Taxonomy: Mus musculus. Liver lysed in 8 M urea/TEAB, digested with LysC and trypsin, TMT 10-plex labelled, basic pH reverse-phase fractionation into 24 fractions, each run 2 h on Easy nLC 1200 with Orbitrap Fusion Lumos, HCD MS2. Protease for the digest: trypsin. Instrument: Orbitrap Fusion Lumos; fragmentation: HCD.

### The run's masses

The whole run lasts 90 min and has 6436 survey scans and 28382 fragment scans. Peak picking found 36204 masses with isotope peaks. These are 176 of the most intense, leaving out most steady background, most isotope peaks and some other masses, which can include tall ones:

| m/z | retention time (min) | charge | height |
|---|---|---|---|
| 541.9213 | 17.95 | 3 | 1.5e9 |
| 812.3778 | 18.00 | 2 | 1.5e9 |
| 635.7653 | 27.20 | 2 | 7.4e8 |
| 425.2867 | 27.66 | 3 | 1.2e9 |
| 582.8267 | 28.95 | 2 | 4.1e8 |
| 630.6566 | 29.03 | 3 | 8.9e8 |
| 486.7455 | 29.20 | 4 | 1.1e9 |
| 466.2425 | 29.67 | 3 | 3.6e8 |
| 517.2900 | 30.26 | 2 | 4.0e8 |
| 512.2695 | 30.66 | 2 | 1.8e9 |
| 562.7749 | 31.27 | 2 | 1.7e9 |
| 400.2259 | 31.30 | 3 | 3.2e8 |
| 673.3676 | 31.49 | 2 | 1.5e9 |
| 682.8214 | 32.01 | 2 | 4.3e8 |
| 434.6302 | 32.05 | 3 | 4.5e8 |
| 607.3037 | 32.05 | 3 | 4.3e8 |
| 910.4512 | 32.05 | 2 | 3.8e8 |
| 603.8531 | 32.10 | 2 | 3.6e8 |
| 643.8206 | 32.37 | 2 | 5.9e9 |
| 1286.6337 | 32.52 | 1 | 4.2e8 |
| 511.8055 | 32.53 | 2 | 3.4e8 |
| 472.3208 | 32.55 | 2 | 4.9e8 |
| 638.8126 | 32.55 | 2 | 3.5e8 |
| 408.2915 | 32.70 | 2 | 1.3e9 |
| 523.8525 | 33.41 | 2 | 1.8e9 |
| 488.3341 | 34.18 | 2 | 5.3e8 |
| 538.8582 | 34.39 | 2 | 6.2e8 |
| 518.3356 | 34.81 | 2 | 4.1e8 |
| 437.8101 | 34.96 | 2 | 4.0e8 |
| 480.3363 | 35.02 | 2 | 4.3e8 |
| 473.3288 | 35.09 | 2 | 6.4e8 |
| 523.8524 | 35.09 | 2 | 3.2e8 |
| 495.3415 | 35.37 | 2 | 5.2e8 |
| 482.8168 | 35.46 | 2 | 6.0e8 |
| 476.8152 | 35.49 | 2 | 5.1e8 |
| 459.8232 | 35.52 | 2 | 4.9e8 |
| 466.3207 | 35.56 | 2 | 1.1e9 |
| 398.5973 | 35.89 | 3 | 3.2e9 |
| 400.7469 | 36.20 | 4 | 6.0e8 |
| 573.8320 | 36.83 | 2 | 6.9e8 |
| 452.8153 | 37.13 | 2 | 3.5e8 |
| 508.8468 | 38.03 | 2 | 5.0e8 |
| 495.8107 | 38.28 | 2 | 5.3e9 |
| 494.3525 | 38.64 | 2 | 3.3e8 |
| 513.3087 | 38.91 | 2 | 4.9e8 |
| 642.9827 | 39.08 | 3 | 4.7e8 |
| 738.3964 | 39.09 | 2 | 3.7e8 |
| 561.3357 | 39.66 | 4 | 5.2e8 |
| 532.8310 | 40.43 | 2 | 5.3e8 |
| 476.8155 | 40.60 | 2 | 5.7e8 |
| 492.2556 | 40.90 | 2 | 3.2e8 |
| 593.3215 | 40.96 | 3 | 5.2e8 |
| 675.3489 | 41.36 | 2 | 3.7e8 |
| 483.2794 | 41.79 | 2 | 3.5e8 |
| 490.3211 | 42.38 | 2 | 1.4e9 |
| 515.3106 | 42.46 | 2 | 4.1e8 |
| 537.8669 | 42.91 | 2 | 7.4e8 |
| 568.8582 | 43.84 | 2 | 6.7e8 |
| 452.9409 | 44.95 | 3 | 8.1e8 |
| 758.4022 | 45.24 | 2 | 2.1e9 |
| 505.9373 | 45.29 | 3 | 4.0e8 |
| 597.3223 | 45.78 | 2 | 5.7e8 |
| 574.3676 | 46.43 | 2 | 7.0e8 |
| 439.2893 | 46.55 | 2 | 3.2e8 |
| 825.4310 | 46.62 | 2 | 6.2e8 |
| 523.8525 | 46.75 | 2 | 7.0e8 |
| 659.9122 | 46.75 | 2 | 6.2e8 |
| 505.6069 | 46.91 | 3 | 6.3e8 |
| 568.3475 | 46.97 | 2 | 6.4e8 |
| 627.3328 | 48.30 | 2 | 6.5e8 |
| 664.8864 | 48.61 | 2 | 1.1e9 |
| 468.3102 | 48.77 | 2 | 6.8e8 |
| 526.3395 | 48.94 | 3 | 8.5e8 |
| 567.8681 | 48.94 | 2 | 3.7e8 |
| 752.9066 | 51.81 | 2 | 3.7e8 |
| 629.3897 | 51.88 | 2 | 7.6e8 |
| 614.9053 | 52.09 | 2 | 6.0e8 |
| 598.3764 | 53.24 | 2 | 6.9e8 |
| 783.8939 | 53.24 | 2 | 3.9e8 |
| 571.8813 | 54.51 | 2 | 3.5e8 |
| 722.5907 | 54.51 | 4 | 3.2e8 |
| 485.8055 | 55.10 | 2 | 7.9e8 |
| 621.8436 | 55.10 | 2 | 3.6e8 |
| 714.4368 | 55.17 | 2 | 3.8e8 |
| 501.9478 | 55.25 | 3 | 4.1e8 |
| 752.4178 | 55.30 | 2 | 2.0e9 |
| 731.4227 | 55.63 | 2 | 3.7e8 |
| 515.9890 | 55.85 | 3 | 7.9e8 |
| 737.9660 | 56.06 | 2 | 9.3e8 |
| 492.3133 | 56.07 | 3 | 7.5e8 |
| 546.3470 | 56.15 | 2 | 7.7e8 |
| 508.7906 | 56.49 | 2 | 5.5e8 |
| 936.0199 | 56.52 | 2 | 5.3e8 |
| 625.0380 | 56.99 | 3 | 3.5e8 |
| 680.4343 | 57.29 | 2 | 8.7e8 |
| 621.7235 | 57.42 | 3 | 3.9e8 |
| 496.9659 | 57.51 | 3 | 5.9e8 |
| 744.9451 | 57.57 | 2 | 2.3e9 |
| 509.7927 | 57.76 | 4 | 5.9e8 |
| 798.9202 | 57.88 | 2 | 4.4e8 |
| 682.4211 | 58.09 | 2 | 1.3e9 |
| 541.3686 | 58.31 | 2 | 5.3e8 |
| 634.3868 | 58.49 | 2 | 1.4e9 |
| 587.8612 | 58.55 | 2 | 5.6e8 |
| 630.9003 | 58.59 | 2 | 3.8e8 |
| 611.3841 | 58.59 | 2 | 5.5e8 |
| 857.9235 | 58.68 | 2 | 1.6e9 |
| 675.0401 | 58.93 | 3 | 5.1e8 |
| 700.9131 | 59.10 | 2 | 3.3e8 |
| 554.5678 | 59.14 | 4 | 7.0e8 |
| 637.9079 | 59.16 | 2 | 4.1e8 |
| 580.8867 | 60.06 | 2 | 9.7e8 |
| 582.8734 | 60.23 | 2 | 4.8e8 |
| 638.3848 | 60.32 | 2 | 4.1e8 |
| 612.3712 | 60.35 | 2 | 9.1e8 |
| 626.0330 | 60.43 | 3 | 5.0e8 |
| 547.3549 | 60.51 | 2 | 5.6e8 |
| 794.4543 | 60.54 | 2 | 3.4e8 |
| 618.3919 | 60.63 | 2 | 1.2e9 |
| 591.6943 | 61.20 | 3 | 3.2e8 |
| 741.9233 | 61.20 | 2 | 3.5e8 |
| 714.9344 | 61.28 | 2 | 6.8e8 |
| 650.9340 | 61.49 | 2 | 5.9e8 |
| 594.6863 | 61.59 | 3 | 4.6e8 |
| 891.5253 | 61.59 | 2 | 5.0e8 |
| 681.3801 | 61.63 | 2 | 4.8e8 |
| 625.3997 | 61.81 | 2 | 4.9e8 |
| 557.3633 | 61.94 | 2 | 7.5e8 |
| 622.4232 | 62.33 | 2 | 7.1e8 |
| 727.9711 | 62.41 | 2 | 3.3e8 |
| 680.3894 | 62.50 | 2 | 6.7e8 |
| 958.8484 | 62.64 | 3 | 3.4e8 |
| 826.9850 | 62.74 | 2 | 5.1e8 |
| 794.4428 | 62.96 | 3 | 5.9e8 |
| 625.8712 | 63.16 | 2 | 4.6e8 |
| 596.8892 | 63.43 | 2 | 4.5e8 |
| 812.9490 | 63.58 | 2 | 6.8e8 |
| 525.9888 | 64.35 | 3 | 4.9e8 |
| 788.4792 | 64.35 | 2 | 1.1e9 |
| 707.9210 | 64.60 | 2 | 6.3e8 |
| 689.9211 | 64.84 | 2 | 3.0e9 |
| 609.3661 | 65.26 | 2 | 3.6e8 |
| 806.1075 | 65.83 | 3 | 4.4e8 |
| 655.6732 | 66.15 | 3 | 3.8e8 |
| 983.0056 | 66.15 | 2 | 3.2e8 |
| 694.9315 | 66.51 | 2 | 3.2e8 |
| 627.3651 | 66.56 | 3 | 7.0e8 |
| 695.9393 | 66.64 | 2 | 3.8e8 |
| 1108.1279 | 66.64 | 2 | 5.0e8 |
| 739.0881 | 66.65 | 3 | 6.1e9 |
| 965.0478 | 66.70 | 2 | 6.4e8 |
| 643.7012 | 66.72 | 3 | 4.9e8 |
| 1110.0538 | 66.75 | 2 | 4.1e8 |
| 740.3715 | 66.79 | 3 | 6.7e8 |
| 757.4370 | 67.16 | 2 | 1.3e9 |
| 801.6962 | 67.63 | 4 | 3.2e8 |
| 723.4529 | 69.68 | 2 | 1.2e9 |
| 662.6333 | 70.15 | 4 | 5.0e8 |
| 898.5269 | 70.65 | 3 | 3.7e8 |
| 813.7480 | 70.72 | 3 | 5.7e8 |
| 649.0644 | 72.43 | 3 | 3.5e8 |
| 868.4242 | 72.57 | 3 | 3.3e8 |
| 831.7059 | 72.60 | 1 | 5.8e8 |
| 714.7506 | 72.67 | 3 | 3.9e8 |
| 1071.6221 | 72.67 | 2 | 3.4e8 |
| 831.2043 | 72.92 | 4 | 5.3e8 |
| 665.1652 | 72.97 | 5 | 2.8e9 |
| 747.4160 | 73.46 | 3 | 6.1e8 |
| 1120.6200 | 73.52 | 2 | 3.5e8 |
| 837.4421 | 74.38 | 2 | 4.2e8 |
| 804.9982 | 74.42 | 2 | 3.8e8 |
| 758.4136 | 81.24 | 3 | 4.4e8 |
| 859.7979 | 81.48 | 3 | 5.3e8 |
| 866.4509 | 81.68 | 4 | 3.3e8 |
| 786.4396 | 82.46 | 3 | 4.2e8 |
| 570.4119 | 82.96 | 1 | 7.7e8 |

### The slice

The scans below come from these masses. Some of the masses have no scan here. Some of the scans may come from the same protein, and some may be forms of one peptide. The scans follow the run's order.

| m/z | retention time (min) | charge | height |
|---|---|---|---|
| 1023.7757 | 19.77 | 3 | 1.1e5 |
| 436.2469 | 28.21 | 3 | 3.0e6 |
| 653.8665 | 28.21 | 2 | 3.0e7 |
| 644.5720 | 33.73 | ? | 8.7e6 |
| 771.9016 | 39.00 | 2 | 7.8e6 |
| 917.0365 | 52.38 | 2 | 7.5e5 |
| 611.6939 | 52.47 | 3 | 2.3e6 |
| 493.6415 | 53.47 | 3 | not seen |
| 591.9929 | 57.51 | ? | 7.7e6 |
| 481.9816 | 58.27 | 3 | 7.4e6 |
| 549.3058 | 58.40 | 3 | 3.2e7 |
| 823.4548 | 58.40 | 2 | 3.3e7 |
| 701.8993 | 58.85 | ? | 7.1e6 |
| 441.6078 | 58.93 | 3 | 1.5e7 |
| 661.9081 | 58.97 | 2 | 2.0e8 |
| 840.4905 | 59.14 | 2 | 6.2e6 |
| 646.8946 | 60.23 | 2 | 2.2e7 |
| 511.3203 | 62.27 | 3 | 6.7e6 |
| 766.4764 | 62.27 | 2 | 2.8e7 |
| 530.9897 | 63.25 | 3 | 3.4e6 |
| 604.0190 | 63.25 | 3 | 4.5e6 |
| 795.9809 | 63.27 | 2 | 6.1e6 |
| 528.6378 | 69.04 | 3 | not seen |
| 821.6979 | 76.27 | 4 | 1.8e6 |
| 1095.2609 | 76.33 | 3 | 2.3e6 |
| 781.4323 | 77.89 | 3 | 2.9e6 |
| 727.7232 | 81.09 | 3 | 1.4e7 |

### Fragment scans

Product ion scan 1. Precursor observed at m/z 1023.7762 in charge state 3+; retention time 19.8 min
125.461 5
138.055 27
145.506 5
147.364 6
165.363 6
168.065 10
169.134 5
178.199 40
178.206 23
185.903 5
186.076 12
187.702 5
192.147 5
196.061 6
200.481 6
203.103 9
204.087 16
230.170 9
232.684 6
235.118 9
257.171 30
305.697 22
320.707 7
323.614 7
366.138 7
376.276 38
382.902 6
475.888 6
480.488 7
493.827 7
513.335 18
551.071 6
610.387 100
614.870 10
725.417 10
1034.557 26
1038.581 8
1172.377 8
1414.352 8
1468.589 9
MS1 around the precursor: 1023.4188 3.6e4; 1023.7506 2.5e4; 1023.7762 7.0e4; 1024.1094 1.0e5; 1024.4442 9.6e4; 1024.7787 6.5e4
First choice: no peptide assigned

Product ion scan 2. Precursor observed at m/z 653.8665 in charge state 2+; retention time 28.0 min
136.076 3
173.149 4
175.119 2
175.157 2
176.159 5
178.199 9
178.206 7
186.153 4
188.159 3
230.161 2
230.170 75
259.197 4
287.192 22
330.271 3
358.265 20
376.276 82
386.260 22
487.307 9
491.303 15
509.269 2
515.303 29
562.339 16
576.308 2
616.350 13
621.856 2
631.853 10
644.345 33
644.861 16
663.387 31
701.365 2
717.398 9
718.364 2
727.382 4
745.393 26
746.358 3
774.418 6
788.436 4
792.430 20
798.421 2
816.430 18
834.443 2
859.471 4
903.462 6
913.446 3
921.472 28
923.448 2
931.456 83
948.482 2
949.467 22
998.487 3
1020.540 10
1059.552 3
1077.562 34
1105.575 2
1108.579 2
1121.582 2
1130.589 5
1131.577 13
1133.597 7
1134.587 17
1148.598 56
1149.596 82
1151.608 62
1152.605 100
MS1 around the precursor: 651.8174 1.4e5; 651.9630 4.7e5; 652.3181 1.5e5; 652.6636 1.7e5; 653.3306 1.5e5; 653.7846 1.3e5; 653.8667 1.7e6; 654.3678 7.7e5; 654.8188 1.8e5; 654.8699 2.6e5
First choice: (tmt)-GVEETADK(tmt)
Conf.: very strong
Peak labels: y1 376.28, y2 491.30, y3 562.34, y4 663.39, y5 792.43, y6 921.47, y7 1020.54, b1 287.19, b2 386.26, b3 515.30, b4 644.35, b5 745.39, b6 816.43, b7 931.46, y5-H2O 774.42, y6-H2O 903.46, b5-H2O 727.38, b6-H2O 798.42, b7-H2O 913.45, a1 259.20, a2 358.27, a3 487.31, a4 616.35, a5 717.40, a6 788.44, precursor-H2O²⁺ 644.86, intact tag 230.17

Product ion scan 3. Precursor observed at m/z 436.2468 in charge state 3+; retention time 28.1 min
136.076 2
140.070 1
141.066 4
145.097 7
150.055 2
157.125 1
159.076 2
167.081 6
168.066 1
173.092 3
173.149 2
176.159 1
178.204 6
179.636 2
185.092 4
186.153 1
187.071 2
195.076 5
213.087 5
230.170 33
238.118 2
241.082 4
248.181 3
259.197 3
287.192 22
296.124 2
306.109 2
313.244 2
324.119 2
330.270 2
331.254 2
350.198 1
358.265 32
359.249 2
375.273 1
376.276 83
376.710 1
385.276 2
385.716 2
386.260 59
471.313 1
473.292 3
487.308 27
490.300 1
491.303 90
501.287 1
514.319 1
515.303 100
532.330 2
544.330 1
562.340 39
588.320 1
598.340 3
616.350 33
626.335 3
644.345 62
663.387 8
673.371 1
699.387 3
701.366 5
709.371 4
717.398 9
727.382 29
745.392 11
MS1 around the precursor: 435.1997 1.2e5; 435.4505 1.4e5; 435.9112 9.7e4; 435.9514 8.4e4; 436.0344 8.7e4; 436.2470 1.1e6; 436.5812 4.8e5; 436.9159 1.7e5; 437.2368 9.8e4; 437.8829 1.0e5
Same neutral mass as scan 2, in a different charge state and at about the same time. Recurring here: scan 2's b2, b3, b4, b5, y1, y2, y3 and y4.
First choice: (tmt)-GVEETADK(tmt)
Conf.: very strong
Peak labels: y1 376.28, y2 491.30, y3 562.34, y4 663.39, b1 287.19, b2 386.26, b3 515.30, b4 644.35, b5 745.39, y1-NH3 359.25, y2-H2O 473.29, y3-H2O 544.33, b4-H2O 626.34, b5-H2O 727.38, a1 259.20, a2 358.27, a3 487.31, a4 616.35, a5 717.40, internal TA-CO 145.10, internal AD-CO 159.08, internal TA 173.09, internal AD 187.07, intact tag 230.17

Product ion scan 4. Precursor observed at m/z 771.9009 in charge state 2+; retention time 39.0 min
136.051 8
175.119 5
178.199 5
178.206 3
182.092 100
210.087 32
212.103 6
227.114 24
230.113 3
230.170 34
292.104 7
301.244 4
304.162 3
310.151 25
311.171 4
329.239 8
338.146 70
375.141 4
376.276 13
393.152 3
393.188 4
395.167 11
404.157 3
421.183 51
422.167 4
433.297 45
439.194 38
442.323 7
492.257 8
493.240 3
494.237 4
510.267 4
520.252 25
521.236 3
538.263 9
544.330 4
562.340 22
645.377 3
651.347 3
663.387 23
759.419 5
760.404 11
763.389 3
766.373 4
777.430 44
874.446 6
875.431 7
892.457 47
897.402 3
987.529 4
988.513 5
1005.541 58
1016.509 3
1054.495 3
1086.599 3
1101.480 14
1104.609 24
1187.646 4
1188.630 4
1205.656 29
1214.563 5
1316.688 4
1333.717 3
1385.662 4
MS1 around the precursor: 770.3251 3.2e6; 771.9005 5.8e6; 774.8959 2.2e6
First choice: (tmt)-VLPQEAEEENR
Conf.: strong
Peak labels: y1 175.12, y9 1101.48, y10 1214.56, b1 329.24, b2 442.32, a1 301.24, precursor-NH3²⁺ 763.39, intact tag 230.17

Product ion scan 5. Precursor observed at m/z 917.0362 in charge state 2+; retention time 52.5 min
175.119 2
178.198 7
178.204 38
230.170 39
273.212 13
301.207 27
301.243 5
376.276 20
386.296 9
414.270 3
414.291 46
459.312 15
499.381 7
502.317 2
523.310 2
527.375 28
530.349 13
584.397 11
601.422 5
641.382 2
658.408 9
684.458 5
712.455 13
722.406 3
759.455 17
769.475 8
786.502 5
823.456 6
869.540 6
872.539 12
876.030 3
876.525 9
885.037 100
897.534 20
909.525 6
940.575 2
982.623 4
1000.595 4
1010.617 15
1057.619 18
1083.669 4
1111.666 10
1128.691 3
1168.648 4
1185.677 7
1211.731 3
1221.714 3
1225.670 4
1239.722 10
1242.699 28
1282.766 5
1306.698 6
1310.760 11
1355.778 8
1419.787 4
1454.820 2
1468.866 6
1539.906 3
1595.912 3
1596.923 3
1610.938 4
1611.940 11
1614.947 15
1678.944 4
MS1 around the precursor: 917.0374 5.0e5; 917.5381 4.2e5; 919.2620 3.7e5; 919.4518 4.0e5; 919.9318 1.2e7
First choice: (tmt)-ALIGQGQLTQAM(ox)K(tmt)
Conf.: very strong
Peak labels: y1 376.28, y2 523.31, y4 722.41, y5 823.46, y10 1306.70, y11 1419.79, b1 301.21, b2 414.29, b3 527.38, b4 584.40, b5 712.46, b6 769.48, b7 897.53, b8 1010.62, b9 1111.67, b10 1239.72, b11 1310.76, y2-CH4SO 459.31, y3-CH4SO 530.35, y4-CH4SO 658.41, y5-CH4SO 759.46, y6-CH4SO 872.54, y7-CH4SO 1000.60, y8-CH4SO 1057.62, y9-CH4SO 1185.68, y10-CH4SO 1242.70, y11-CH4SO 1355.78, y12-CH4SO 1468.87, b10-H2O 1221.71, a1 273.21, a2 386.30, a3 499.38, a5 684.46, a7 869.54, a8 982.62, a9 1083.67, a10 1211.73, a11 1282.77, precursor-CH4SO²⁺ 885.04, intact tag 230.17

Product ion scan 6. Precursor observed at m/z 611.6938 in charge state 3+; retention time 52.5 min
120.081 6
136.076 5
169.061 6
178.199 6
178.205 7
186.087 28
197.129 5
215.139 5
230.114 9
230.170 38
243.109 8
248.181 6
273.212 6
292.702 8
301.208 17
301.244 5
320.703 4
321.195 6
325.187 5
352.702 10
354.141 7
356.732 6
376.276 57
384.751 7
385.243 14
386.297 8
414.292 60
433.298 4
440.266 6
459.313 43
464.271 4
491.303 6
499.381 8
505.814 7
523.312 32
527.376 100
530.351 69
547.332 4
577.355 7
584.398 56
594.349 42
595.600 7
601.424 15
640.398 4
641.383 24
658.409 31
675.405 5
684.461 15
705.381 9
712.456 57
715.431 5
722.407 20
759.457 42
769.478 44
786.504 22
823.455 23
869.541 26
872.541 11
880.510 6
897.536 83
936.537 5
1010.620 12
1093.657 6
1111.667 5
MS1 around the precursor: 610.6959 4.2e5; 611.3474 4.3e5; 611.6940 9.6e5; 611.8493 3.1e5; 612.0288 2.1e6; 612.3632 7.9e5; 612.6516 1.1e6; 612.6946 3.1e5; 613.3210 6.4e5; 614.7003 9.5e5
Same neutral mass as scan 5, at another charge and at about the same time. The peaks in common include scan 5's b6, b7, b8, b9, y1, y2, y4 and y5.
First choice: (tmt)-ALIGQGQLTQAM(ox)K(tmt)
Conf.: very strong
Peak labels: y1 376.28, y2 523.31, y3 594.35, y4 722.41, y5 823.46, y6 936.54, b1 301.21, b2 414.29, b3 527.38, b4 584.40, b5 712.46, b6 769.48, b7 897.54, b8 1010.62, b9 1111.67, y2-CH4SO 459.31, y3-CH4SO 530.35, y4-CH4SO 658.41, y4-NH3 705.38, y5-CH4SO 759.46, y6-CH4SO 872.54, b7-NH3 880.51, b9-H2O 1093.66, a1 273.21, a2 386.30, a3 499.38, a5 684.46, a7 869.54, internal GQ 186.09, internal LT-H2O 197.13, internal LT 215.14, internal TQ 230.11, internal GQG 243.11, intact tag 230.17

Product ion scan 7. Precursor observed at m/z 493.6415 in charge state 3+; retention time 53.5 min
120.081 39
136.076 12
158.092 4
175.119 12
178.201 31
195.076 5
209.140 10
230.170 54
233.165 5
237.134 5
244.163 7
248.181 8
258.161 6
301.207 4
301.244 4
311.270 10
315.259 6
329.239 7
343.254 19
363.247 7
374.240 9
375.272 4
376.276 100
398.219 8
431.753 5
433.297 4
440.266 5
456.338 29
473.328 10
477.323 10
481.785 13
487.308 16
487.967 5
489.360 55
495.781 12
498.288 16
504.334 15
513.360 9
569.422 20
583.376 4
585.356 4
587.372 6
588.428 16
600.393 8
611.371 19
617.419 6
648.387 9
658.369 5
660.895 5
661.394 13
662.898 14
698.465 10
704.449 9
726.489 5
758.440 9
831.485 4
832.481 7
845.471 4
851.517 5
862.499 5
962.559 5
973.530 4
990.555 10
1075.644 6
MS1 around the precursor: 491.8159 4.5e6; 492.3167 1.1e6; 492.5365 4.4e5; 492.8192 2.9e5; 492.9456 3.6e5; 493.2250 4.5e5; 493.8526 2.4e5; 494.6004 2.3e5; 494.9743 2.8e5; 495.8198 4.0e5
First choice: (tmt)-RELFSQIK(tmt)
Conf.: very strong
Peak labels: y1 376.28, y2 489.36, y3 617.42, y4 704.45, y5 851.52, b2²⁺ 258.16, b5 862.50, b5²⁺ 431.75, b6 990.56, b6²⁺ 495.78, y7-H2O 1075.64, b2-NH3 498.29, b3-NH3 611.37, b4-NH3 758.44, b5-NH3 845.47, b6-NH3 973.53, a6 962.56, precursor-NH3³⁺ 487.97, immonium F 120.08, intact tag 230.17

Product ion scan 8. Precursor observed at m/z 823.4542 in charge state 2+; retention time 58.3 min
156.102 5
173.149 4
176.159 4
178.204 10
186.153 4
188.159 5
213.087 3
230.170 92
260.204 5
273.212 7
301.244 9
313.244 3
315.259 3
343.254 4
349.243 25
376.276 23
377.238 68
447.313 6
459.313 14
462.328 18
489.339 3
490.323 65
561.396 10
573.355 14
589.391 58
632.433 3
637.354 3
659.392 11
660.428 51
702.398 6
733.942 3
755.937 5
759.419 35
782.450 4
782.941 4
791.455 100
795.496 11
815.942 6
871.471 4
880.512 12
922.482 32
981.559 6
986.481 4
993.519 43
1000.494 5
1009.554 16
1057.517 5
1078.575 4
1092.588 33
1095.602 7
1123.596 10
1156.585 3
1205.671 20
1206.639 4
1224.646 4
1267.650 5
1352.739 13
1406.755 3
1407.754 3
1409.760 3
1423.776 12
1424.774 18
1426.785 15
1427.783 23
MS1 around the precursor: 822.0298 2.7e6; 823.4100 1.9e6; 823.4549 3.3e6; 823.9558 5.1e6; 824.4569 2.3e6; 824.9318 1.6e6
First choice: (tmt)-FIVAYGENM(ox)K(tmt)
Conf.: very strong
Peak labels: y1 376.28, y3 637.35, y6 986.48, y7 1057.52, y8 1156.59, b1 377.24, b2 490.32, b3 589.39, b4 660.43, b6 880.51, b7 1009.55, b8 1123.60, y2-CH4SO 459.31, y3-CH4SO 573.36, y4-CH4SO 702.40, y5-CH4SO 759.42, y6-CH4SO 922.48, y7-CH4SO 993.52, y8-CH4SO 1092.59, y9-CH4SO 1205.67, b9-CH4SO 1206.64, a1 349.24, a2 462.33, a3 561.40, a4 632.43, a7 981.56, a8 1095.60, precursor-CH4SO²⁺ 791.46, intact tag 230.17

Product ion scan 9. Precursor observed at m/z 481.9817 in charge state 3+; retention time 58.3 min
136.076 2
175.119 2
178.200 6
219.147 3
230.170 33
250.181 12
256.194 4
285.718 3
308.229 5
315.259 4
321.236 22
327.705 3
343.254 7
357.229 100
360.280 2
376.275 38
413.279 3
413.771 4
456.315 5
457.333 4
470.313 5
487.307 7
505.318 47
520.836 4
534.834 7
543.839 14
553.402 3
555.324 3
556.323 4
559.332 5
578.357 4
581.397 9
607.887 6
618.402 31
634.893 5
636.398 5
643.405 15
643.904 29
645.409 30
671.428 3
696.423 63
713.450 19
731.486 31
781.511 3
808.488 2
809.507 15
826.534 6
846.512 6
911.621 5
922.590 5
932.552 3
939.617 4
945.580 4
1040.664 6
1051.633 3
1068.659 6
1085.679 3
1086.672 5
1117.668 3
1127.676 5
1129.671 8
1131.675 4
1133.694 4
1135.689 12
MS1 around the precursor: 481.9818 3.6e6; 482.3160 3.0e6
First choice: (tmt)-IRVDILEK(tmt)
Conf.: very strong
Peak labels: y1 376.28, y2 505.32, y3 618.40, y4 731.49, y5 846.51, y6 945.58, b1 343.25, b2²⁺ 250.18, b4 713.45, b4²⁺ 357.23, b5 826.53, b5²⁺ 413.77, b6 939.62, b6²⁺ 470.31, b7 1068.66, b7²⁺ 534.83, y2-H2O 487.31, b3-NH3 581.40, b4-NH3 696.42, b5-NH3 809.51, b6-NH3 922.59, b7-NH3 1051.63, a1 315.26, a6 911.62, a7 1040.66, intact tag 230.17

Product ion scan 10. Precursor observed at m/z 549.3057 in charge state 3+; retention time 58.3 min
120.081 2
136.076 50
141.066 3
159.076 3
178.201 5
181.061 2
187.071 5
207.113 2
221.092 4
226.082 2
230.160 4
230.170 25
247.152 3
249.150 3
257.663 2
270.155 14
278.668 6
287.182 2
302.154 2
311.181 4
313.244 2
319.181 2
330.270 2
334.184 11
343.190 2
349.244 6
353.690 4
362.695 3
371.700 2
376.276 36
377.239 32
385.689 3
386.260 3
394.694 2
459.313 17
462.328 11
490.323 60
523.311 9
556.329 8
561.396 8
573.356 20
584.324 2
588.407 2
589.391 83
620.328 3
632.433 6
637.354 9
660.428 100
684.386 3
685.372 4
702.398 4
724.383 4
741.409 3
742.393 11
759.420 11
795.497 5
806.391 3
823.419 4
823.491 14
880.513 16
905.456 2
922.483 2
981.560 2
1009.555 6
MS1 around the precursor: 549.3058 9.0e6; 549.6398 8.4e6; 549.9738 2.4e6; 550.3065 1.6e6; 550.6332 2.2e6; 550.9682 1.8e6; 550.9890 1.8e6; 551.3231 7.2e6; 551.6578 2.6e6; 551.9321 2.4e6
Same neutral mass as scan 8, at another charge and at about the same time. Shared peaks include that scan's b1, b2, b3, b4, b6, b7, y1 and y3.
First choice: (tmt)-FIVAYGENM(ox)K(tmt)
Conf.: very strong
Peak labels: y1 376.28, y2 523.31, y3 637.35, y3²⁺ 319.18, y5 823.42, b1 377.24, b2 490.32, b3 589.39, b4 660.43, b5 823.49, b6 880.51, b7 1009.56, y2-CH4SO 459.31, y3-CH4SO 573.36, y3-NH3 620.33, y3-CH4SO²⁺ 287.18, y4-CH4SO 702.40, y5-CH4SO 759.42, y5-NH3 806.39, y6-CH4SO 922.48, a1 349.24, a2 462.33, a3 561.40, a4 632.43, a5 795.50, a7 981.56, internal GE-CO 159.08, internal GE 187.07, internal YG 221.09, immonium F 120.08, immonium Y 136.08, intact tag 230.17

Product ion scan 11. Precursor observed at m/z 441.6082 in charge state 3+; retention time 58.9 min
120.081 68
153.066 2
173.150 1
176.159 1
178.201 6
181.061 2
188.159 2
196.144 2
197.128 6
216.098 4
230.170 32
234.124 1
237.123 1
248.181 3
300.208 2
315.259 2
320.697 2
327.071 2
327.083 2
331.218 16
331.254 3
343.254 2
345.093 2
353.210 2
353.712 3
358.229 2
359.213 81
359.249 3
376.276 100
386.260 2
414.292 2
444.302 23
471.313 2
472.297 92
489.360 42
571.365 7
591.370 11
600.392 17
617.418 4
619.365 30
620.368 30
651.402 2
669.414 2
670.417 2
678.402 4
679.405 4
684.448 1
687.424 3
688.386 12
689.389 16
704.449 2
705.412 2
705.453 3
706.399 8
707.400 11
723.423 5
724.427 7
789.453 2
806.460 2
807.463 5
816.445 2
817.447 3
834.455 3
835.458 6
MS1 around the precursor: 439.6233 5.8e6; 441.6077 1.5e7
Relative to scan 7, this peptide measures about 156.10 Da lighter. The peaks in common include that scan's y1, y2, y3 and y4. Shifted by that mass: scan 7's b5 to 706.40 (b4 here), b6 to 834.46 (b5 here).
First choice: (tmt)-ELFSQIK(tmt)
Conf.: very strong
Peak labels: y1 376.28, y2 489.36, y3 617.42, y4 704.45, b1 359.21, b2 472.30, b3 619.37, b4 706.40, b5 834.46, y1-NH3 359.25, y3-NH3 600.39, y4-NH3 687.42, b4-H2O 688.39, b5-H2O 816.45, a1 331.22, a2 444.30, a3 591.37, a4 678.40, a5 806.46, internal SQ 216.10, immonium F 120.08, intact tag 230.17

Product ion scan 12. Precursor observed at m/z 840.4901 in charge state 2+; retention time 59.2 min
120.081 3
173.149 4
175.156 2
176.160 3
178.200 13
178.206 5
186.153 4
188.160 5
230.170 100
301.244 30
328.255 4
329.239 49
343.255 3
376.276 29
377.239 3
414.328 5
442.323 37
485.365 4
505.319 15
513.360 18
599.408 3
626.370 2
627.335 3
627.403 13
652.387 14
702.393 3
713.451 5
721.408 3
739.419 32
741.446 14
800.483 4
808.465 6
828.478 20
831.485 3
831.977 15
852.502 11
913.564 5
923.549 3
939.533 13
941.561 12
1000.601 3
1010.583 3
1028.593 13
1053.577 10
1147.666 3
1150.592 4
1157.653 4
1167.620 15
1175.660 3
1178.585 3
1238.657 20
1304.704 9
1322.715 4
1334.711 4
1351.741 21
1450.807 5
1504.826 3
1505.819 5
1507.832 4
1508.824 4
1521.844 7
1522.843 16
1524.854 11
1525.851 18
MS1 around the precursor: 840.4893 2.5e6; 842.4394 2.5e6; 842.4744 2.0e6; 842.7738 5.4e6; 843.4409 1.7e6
First choice: (tmt)-VLANNSLSFEK(tmt)
Conf.: very strong
Peak labels: y1 376.28, y2 505.32, y3 652.39, y4 739.42, y5 852.50, y6 939.53, y7 1053.58, y8 1167.62, y9 1238.66, y10 1351.74, b1 329.24, b2 442.32, b3 513.36, b4 627.40, b5 741.45, b6 828.48, b7 941.56, b8 1028.59, b9 1175.66, b10 1304.70, y4-H2O 721.41, y8-NH3 1150.59, y10-NH3 1334.71, b7-H2O 923.55, b8-H2O 1010.58, b9-H2O 1157.65, a1 301.24, a2 414.33, a3 485.37, a4 599.41, a5 713.45, a6 800.48, a7 913.56, a8 1000.60, a9 1147.67, precursor-H2O²⁺ 831.49, precursor-NH3²⁺ 831.98, immonium F 120.08, intact tag 230.17

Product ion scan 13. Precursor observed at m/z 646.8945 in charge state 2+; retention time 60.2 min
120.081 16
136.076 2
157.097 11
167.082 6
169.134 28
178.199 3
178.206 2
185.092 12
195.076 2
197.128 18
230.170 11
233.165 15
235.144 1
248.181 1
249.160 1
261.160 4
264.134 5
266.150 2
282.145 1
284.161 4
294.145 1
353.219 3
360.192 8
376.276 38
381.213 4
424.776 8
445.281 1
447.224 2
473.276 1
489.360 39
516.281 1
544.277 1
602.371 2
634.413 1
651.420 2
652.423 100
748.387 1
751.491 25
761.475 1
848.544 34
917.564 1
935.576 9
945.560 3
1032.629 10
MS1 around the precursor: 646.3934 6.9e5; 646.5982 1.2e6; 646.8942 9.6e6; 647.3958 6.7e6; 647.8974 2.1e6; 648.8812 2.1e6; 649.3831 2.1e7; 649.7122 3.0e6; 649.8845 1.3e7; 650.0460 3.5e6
First choice: FLPSPVYLK(tmt)
Conf.: very strong
Peak labels: y1 376.28, y2 489.36, y3 652.42, y4 751.49, y5 848.54, y5²⁺ 424.78, y6 935.58, y7 1032.63, b2 261.16, y3-H2O 634.41, y6-H2O 917.56, a2 233.17, internal PS-CO 157.10, internal PS-H2O 167.08, internal PV-CO 169.13, internal PS 185.09, internal PV 197.13, internal PSP-H2O 264.13, internal SPV-H2O 266.15, internal PSP 282.15, internal SPV 284.16, internal PVY 360.19, internal PSPV 381.21, internal SPVY 447.22, internal PVYL 473.28, internal PSPVY 544.28, immonium F 120.08, immonium Y 136.08, intact tag 230.17

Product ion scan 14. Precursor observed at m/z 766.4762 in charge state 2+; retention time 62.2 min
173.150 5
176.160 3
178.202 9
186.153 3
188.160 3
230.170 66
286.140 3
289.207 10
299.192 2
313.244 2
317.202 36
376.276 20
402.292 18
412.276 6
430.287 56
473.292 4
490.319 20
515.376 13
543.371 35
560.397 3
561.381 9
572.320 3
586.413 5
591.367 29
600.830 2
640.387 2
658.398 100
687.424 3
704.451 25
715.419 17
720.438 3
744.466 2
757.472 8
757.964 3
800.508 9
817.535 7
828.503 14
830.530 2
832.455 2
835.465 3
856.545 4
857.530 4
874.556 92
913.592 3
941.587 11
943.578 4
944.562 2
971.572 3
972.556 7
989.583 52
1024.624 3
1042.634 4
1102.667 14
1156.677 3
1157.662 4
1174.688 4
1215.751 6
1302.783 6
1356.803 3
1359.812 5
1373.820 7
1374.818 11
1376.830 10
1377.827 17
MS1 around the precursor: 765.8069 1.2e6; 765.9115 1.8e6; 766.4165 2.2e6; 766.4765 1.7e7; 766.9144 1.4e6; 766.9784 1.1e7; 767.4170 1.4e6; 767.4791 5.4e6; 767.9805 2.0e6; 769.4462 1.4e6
First choice: (tmt)-SLIN(deam)GILTNK(tmt)
Conf.: very strong
Peak labels: y1 376.28, y2 490.32, y3 591.37, y4 704.45, y5 817.54, y6 874.56, y7 989.58, y8 1102.67, y9 1215.75, b1 317.20, b2 430.29, b3 543.37, b4 658.40, b5 715.42, b6 828.50, b7 941.59, b8 1042.63, b9 1156.68, y2-NH3 473.29, y4-NH3 687.42, y5-NH3 800.51, y6-H2O 856.55, y6-NH3 857.53, y7-H2O 971.57, y7-NH3 972.56, b2-H2O 412.28, b4-H2O 640.39, b8-H2O 1024.62, a1 289.21, a2 402.29, a3 515.38, a7 913.59, precursor-H2O²⁺ 757.47, precursor-NH3²⁺ 757.96, internal IN(deam)G 286.14, intact tag 230.17

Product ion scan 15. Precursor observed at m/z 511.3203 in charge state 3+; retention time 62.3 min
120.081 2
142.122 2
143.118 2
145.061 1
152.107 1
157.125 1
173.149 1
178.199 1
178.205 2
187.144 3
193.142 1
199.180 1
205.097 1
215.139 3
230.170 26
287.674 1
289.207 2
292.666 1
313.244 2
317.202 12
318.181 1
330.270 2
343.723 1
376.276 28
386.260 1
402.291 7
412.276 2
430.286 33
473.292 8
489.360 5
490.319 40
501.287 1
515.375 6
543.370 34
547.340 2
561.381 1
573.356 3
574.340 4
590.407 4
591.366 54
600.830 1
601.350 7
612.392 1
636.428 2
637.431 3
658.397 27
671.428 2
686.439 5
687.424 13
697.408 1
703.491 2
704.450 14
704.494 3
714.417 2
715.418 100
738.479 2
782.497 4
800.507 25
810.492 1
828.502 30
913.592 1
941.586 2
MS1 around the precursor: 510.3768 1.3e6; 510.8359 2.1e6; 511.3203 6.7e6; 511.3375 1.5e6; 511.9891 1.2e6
Same neutral mass as scan 14, in a different charge state and at about the same time. Recurring here: scan 14's b4, b5, b6, b7, y1, y2, y3 and y4.
First choice: (tmt)-SLIN(deam)GILTNK(tmt)
Conf.: very strong
Peak labels: y1 376.28, y2 490.32, y3 591.37, y4 704.45, b1 317.20, b2 430.29, b3 543.37, b4 658.40, b5 715.42, b6 828.50, b7 941.59, y2-NH3 473.29, y3-H2O 573.36, y3-NH3 574.34, y3-NH3²⁺ 287.67, y4-H2O 686.44, y4-NH3 687.42, y4-H2O²⁺ 343.72, y5-NH3 800.51, b2-H2O 412.28, b5-H2O 697.41, b6-H2O 810.49, a1 289.21, a2 402.29, a3 515.38, a7 913.59, internal LT-CO 187.14, internal LT 215.14, intact tag 230.17

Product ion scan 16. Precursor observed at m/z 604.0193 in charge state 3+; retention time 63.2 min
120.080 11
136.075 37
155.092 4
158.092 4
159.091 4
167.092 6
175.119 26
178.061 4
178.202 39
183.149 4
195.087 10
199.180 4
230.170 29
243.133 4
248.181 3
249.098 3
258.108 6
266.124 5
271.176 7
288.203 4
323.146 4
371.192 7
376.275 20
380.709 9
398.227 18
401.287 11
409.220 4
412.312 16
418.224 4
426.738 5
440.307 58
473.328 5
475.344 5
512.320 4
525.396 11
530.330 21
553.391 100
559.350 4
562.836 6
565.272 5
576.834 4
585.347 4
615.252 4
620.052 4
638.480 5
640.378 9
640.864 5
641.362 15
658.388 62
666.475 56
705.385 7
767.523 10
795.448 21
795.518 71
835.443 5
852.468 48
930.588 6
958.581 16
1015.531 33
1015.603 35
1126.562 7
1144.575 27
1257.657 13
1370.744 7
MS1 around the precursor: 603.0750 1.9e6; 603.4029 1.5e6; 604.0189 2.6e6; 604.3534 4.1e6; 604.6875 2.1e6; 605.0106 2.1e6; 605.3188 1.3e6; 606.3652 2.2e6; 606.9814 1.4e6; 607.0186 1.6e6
First choice: (tmt)-PLLLEYGHQELLR
Conf.: very strong
Peak labels: y1 175.12, y2 288.20, y3 401.29, y4 530.33, y5 658.39, y6 795.45, y6²⁺ 398.23, y7 852.47, y7²⁺ 426.74, y8 1015.53, y9 1144.58, y10 1257.66, y11 1370.74, b2 440.31, b3 553.39, b4 666.48, b5 795.52, b6 958.58, b7 1015.60, b8²⁺ 576.83, b9²⁺ 640.86, b10²⁺ 705.39, y1-NH3 158.09, y2-NH3 271.18, y4-H2O 512.32, y5-H2O 640.38, y5-NH3 641.36, y7-NH3 835.44, y7-NH3²⁺ 418.22, y9-H2O 1126.56, a2 412.31, a3 525.40, a4 638.48, a5 767.52, a6 930.59, internal GH-CO 167.09, internal GH 195.09, internal LE 243.13, internal QE 258.11, internal HQ 266.12, internal GHQ 323.15, internal QEL 371.19, immonium Y 136.08, intact tag 230.17

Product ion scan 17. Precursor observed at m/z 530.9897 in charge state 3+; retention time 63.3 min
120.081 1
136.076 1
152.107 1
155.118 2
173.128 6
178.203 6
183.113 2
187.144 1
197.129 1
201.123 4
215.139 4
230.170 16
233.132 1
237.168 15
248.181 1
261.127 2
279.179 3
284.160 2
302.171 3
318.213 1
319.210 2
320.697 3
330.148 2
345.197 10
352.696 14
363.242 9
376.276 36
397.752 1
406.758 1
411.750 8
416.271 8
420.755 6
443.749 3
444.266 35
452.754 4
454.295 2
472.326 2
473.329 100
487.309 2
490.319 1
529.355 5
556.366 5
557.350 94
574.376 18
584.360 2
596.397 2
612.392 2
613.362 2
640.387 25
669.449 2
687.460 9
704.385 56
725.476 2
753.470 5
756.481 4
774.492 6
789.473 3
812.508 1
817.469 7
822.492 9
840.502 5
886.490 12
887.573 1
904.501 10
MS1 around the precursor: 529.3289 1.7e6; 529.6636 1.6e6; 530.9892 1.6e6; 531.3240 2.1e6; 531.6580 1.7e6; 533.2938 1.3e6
First choice: (tmt)-DVLM(ox)ISLTPK(tmt)
Conf.: very strong
Peak labels: y1 376.28, y2 473.33, y2²⁺ 237.17, y3 574.38, y4 687.46, y5 774.49, y6 887.57, b1 345.20, b2 444.27, b3 557.35, b4 704.39, b5 817.47, b6 904.50, y3-H2O 556.37, y3-NH3²⁺ 279.18, y4-H2O 669.45, y5-H2O 756.48, b4-CH4SO 640.39, b5-CH4SO 753.47, b6-CH4SO 840.50, b6-H2O 886.49, a2 416.27, a3 529.36, a5 789.47, internal IS-CO 173.13, internal IS-H2O 183.11, internal LT-CO 187.14, internal LT-H2O 197.13, internal IS 201.12, internal LT 215.14, internal LM(ox)-CO 233.13, internal LM(ox) 261.13, internal SLT-H2O 284.16, internal SLT 302.17, intact tag 230.17

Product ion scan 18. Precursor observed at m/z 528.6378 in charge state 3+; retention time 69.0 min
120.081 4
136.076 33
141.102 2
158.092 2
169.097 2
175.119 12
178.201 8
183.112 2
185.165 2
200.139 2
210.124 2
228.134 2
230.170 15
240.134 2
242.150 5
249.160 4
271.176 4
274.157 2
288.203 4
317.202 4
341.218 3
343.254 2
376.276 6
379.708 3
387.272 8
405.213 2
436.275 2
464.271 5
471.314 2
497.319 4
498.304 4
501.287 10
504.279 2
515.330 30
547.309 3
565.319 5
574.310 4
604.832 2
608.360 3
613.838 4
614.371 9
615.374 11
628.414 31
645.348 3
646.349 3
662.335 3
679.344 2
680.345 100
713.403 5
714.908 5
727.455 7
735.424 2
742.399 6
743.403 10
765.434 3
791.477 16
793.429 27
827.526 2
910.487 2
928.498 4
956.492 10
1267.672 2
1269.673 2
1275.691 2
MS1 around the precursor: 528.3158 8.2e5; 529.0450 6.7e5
First choice: (tmt)-SFTDLYIQVIR
Conf.: very strong
Peak labels: y1 175.12, y2 288.20, y3 387.27, y4 515.33, y5 628.41, y6 791.48, b1 317.20, b2 464.27, b3 565.32, b4 680.35, b5 793.43, b6 956.49, y1-NH3 158.09, y2-NH3 271.18, y4-H2O 497.32, y4-NH3 498.30, b3-H2O 547.31, b4-H2O 662.34, a2 436.28, a5 765.43, a6 928.50, internal QV-CO 200.14, internal QV 228.13, internal IQ 242.15, internal IQV 341.22, internal YIQ 405.21, internal YIQV 504.28, immonium F 120.08, immonium Y 136.08, intact tag 230.17

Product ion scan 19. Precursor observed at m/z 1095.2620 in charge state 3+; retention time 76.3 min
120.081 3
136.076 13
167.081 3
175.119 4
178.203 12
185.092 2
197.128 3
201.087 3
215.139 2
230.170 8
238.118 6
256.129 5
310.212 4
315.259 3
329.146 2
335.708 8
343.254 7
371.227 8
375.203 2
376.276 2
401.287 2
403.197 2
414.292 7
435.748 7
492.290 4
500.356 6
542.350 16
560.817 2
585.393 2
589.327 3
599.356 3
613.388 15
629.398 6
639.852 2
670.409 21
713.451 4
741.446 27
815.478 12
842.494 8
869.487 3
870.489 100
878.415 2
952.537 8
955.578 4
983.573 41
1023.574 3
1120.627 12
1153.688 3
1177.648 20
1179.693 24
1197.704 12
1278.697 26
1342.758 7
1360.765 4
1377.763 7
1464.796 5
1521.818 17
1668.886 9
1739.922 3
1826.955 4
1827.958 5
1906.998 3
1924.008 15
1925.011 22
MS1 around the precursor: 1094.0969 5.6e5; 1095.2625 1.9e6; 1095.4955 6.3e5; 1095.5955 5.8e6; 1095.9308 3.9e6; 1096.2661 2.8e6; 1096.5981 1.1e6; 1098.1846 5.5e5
First choice: (tmt)-LAQAGAEILTYPSAFGSVTGPAHWEVLLR
Conf.: very strong
Peak labels: y1 175.12, y3 401.29, y4 500.36, y5 629.40, y6 815.48, y7 952.54, y8 1023.57, y9 1120.63, y9²⁺ 560.82, y10 1177.65, y10²⁺ 589.33, y11 1278.70, y11²⁺ 639.85, y12 1377.76, y13 1464.80, y14 1521.82, y15 1668.89, y16 1739.92, y17 1826.96, y18 1924.01, b1 343.25, b2 414.29, b3 542.35, b4 613.39, b5 670.41, b6 741.45, b7 870.49, b8 983.57, b10 1197.70, b11 1360.77, b17 1907.00, b10-H2O 1179.69, b11-H2O 1342.76, a1 315.26, a4 585.39, a6 713.45, a7 842.49, a8 955.58, internal PS-H2O 167.08, internal PS 185.09, internal LT-H2O 197.13, internal AE 201.09, internal LT 215.14, internal PSA-H2O 238.12, internal PSA 256.13, internal AGAE 329.15, internal PSAF 403.20, immonium F 120.08, immonium Y 136.08, intact tag 230.17, y17+i 1827.96, y18+i 1925.01

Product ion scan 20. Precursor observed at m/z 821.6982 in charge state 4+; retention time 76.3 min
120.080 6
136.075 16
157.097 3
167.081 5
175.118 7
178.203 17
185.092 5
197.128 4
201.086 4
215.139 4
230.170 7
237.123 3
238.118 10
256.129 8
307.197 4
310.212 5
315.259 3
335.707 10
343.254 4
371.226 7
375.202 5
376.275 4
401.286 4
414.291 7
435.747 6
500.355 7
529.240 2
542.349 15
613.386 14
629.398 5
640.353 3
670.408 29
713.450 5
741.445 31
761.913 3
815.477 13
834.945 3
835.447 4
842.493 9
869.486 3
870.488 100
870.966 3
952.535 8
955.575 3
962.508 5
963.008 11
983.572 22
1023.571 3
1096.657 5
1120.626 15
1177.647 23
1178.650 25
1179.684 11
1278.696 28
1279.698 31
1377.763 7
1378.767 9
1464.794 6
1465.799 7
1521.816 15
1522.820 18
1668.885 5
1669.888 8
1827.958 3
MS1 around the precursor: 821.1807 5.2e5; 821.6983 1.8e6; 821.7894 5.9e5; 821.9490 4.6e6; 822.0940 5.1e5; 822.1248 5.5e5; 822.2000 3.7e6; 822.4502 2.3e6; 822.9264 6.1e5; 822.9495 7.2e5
Same neutral mass as scan 19, in a different charge state and at about the same time. Shared peaks include scan 19's y8, y9, y10, y11, y12, y13, y14 and y15.
First choice: (tmt)-LAQAGAEILTYPSAFGSVTGPAHWEVLLR
Conf.: very strong
Peak labels: y1 175.12, y3 401.29, y4 500.36, y5 629.40, y6 815.48, y7 952.54, y8 1023.57, y9 1120.63, y10 1177.65, y11 1278.70, y12 1377.76, y13 1464.79, y14 1521.82, y15 1668.89, y15²⁺ 834.95, y18²⁺ 962.51, b1 343.25, b2 414.29, b3 542.35, b4 613.39, b5 670.41, b6 741.45, b7 870.49, b8 983.57, b9 1096.66, b10-H2O 1179.68, a1 315.26, a6 713.45, a7 842.49, a8 955.58, internal PS-CO 157.10, internal PS-H2O 167.08, internal PS 185.09, internal LT-H2O 197.13, internal AE 201.09, internal LT 215.14, internal PSA-H2O 238.12, internal PSA 256.13, immonium F 120.08, immonium Y 136.08, intact tag 230.17, y15²⁺+i 835.45, y18²⁺+i 963.01, y10+i 1178.65, y11+i 1279.70, y12+i 1378.77, y13+i 1465.80, y14+i 1522.82, y15+i 1669.89

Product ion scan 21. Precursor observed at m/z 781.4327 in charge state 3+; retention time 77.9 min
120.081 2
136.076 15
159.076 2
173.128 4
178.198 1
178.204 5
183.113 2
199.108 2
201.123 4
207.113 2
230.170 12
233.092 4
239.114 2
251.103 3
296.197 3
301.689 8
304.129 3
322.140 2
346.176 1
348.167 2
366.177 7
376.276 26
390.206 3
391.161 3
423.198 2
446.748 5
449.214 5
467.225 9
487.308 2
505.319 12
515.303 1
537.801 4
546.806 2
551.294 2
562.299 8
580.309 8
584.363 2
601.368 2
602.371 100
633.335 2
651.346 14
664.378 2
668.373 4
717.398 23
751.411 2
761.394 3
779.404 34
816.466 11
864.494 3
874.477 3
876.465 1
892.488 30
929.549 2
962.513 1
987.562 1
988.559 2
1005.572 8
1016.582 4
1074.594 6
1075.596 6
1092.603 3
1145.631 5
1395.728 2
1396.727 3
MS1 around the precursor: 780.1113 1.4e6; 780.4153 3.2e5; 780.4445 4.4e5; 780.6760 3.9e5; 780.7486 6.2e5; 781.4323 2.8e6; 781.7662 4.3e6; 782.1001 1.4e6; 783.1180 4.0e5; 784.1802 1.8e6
First choice: DIHTLAQLISAYSLVDPEK(tmt)
Conf.: very strong
Peak labels: y1 376.28, y2 505.32, y3 602.37, y3²⁺ 301.69, y4 717.40, y5 816.47, y6 929.55, y7 1016.58, b3 366.18, b4 467.23, b5 580.31, b6 651.35, b7 779.40, b7²⁺ 390.21, b8 892.49, b8²⁺ 446.75, b9 1005.57, b10 1092.60, b10²⁺ 546.81, y2-H2O 487.31, y3-H2O 584.36, b3-H2O 348.17, b4-H2O 449.21, b5-H2O 562.30, b6-H2O 633.34, b7-H2O 761.39, b8-H2O 874.48, b9-H2O 987.56, b10-H2O 1074.59, b10-H2O²⁺ 537.80, b11-H2O 1145.63, b13-H2O 1395.73, a2 201.12, a7 751.41, a8 864.49, internal SA 159.08, internal YS-H2O 233.09, internal HT 239.11, internal YS 251.10, internal SAY-H2O 304.13, internal SAY 322.14, immonium Y 136.08, intact tag 230.17, b9-H2O+i 988.56, b10-H2O+i 1075.60

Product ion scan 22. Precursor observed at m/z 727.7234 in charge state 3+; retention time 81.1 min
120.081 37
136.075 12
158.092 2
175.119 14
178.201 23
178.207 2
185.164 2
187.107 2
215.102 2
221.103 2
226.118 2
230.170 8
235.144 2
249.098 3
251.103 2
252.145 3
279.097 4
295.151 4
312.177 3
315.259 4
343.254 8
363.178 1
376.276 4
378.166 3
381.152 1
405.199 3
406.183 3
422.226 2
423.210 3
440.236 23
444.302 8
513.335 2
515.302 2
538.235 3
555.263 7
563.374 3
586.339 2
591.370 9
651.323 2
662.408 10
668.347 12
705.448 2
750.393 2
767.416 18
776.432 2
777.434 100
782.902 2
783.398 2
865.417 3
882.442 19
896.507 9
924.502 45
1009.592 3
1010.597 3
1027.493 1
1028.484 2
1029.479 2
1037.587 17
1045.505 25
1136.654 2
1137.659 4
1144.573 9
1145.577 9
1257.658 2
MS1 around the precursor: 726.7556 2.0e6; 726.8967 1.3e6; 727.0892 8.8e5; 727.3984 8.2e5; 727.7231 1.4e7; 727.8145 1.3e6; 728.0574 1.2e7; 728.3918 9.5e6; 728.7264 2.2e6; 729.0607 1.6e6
First choice: (tmt)-ITFADFLVYDVLDQHR
Conf.: very strong
Peak labels: y1 175.12, y2 312.18, y3 440.24, y4 555.26, y5 668.35, y6 767.42, y7 882.44, y8 1045.51, y9 1144.57, y10 1257.66, b1 343.25, b2 444.30, b3 591.37, b4 662.41, b5 777.43, b6 924.50, b7 1037.59, b8 1136.65, y1-NH3 158.09, y2-NH3 295.15, y3-H2O 422.23, y3-NH3 423.21, y4-NH3 538.24, y5-NH3 651.32, y6-NH3 750.39, y7-NH3 865.42, y8-H2O 1027.49, y8-NH3 1028.48, a1 315.26, a3 563.37, a6 896.51, a7 1009.59, internal DV-CO 187.11, internal DV 215.10, internal YD-CO 251.10, internal YD 279.10, internal VYD 378.17, internal DQH 381.15, immonium F 120.08, immonium Y 136.08, intact tag 230.17, a7+i 1010.60, y8-NH3+i 1029.48, y9+i 1145.58

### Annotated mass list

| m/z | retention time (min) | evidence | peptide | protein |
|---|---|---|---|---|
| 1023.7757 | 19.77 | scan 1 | unassigned | - |
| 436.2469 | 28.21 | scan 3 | (tmt)-GVEETADK(tmt) | Hsd17b13 |
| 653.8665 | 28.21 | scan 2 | (tmt)-GVEETADK(tmt) | Hsd17b13 |
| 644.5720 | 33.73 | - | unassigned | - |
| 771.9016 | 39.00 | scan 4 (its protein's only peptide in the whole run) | (tmt)-VLPQEAEEENR | Stard3nl (rests on one peptide) |
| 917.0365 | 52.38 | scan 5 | (tmt)-ALIGQGQLTQAM(ox)K(tmt) | Srp72 |
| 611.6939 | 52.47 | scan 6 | (tmt)-ALIGQGQLTQAM(ox)K(tmt) | Srp72 |
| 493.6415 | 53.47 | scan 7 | (tmt)-RELFSQIK(tmt) | Tmt1b |
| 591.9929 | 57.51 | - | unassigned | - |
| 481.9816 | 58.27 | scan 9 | (tmt)-IRVDILEK(tmt) | Gstm6 |
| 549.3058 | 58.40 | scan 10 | (tmt)-FIVAYGENM(ox)K(tmt) | Tmt1b |
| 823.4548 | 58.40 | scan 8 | (tmt)-FIVAYGENM(ox)K(tmt) | Tmt1b |
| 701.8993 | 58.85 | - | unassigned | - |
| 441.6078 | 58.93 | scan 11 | (tmt)-ELFSQIK(tmt) | Tmt1b |
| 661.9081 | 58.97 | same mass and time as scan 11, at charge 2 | (tmt)-ELFSQIK(tmt) | Tmt1b |
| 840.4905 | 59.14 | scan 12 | (tmt)-VLANNSLSFEK(tmt) | Srp72 |
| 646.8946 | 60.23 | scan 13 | FLPSPVYLK(tmt) | Gstm6 |
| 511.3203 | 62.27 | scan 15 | (tmt)-SLIN(deam)GILTNK(tmt) | Hsd17b13 |
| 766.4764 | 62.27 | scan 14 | (tmt)-SLIN(deam)GILTNK(tmt) | Hsd17b13 |
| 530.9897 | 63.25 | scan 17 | (tmt)-DVLM(ox)ISLTPK(tmt) | a variant or close relative of Ig-like domain-containing protein (Q9D8L4) |
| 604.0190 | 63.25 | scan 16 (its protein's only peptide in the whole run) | (tmt)-PLLLEYGHQELLR | Galt (rests on one peptide) |
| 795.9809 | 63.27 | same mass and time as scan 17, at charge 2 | (tmt)-DVLM(ox)ISLTPK(tmt) | a variant or close relative of Ig-like domain-containing protein (Q9D8L4) |
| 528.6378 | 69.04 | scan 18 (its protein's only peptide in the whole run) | (tmt)-SFTDLYIQVIR | Coq8a (rests on one peptide) |
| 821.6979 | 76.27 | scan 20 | (tmt)-LAQAGAEILTYPSAFGSVTGPAHWEVLLR | Nit1 |
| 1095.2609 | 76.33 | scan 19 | (tmt)-LAQAGAEILTYPSAFGSVTGPAHWEVLLR | Nit1 |
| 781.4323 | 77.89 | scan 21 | DIHTLAQLISAYSLVDPEK(tmt) | Srp72 |
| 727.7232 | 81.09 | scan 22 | (tmt)-ITFADFLVYDVLDQHR | Gstm6 |

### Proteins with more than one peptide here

- Scans 2, 3, 14 and 15: 2 peptides of 17-beta-hydroxysteroid dehydrogenase 13 (Hsd17b13, Q8VCR2). These scans cover residues 72-79 and 245-254 of its 304 residues.
- Scans 5, 6, 12 and 21: 3 peptides of Signal recognition particle subunit SRP72 (Srp72, F8VQC1). These scans cover residues 74-84, 185-197 and 480-498 of its 671 residues.
- Scans 7, 8, 10 and 11: 3 peptides of Thiol S-methyltransferase TMT1B (Tmt1b, Q9DD20). These scans cover residues 56-63 and 122-131 of its 244 residues.
- Scans 9, 13 and 22: 3 peptides of Glutathione S-transferase Mu 6 (Gstm6, O35660). These scans cover residues 95-102, 153-168 and 203-211 of its 218 residues.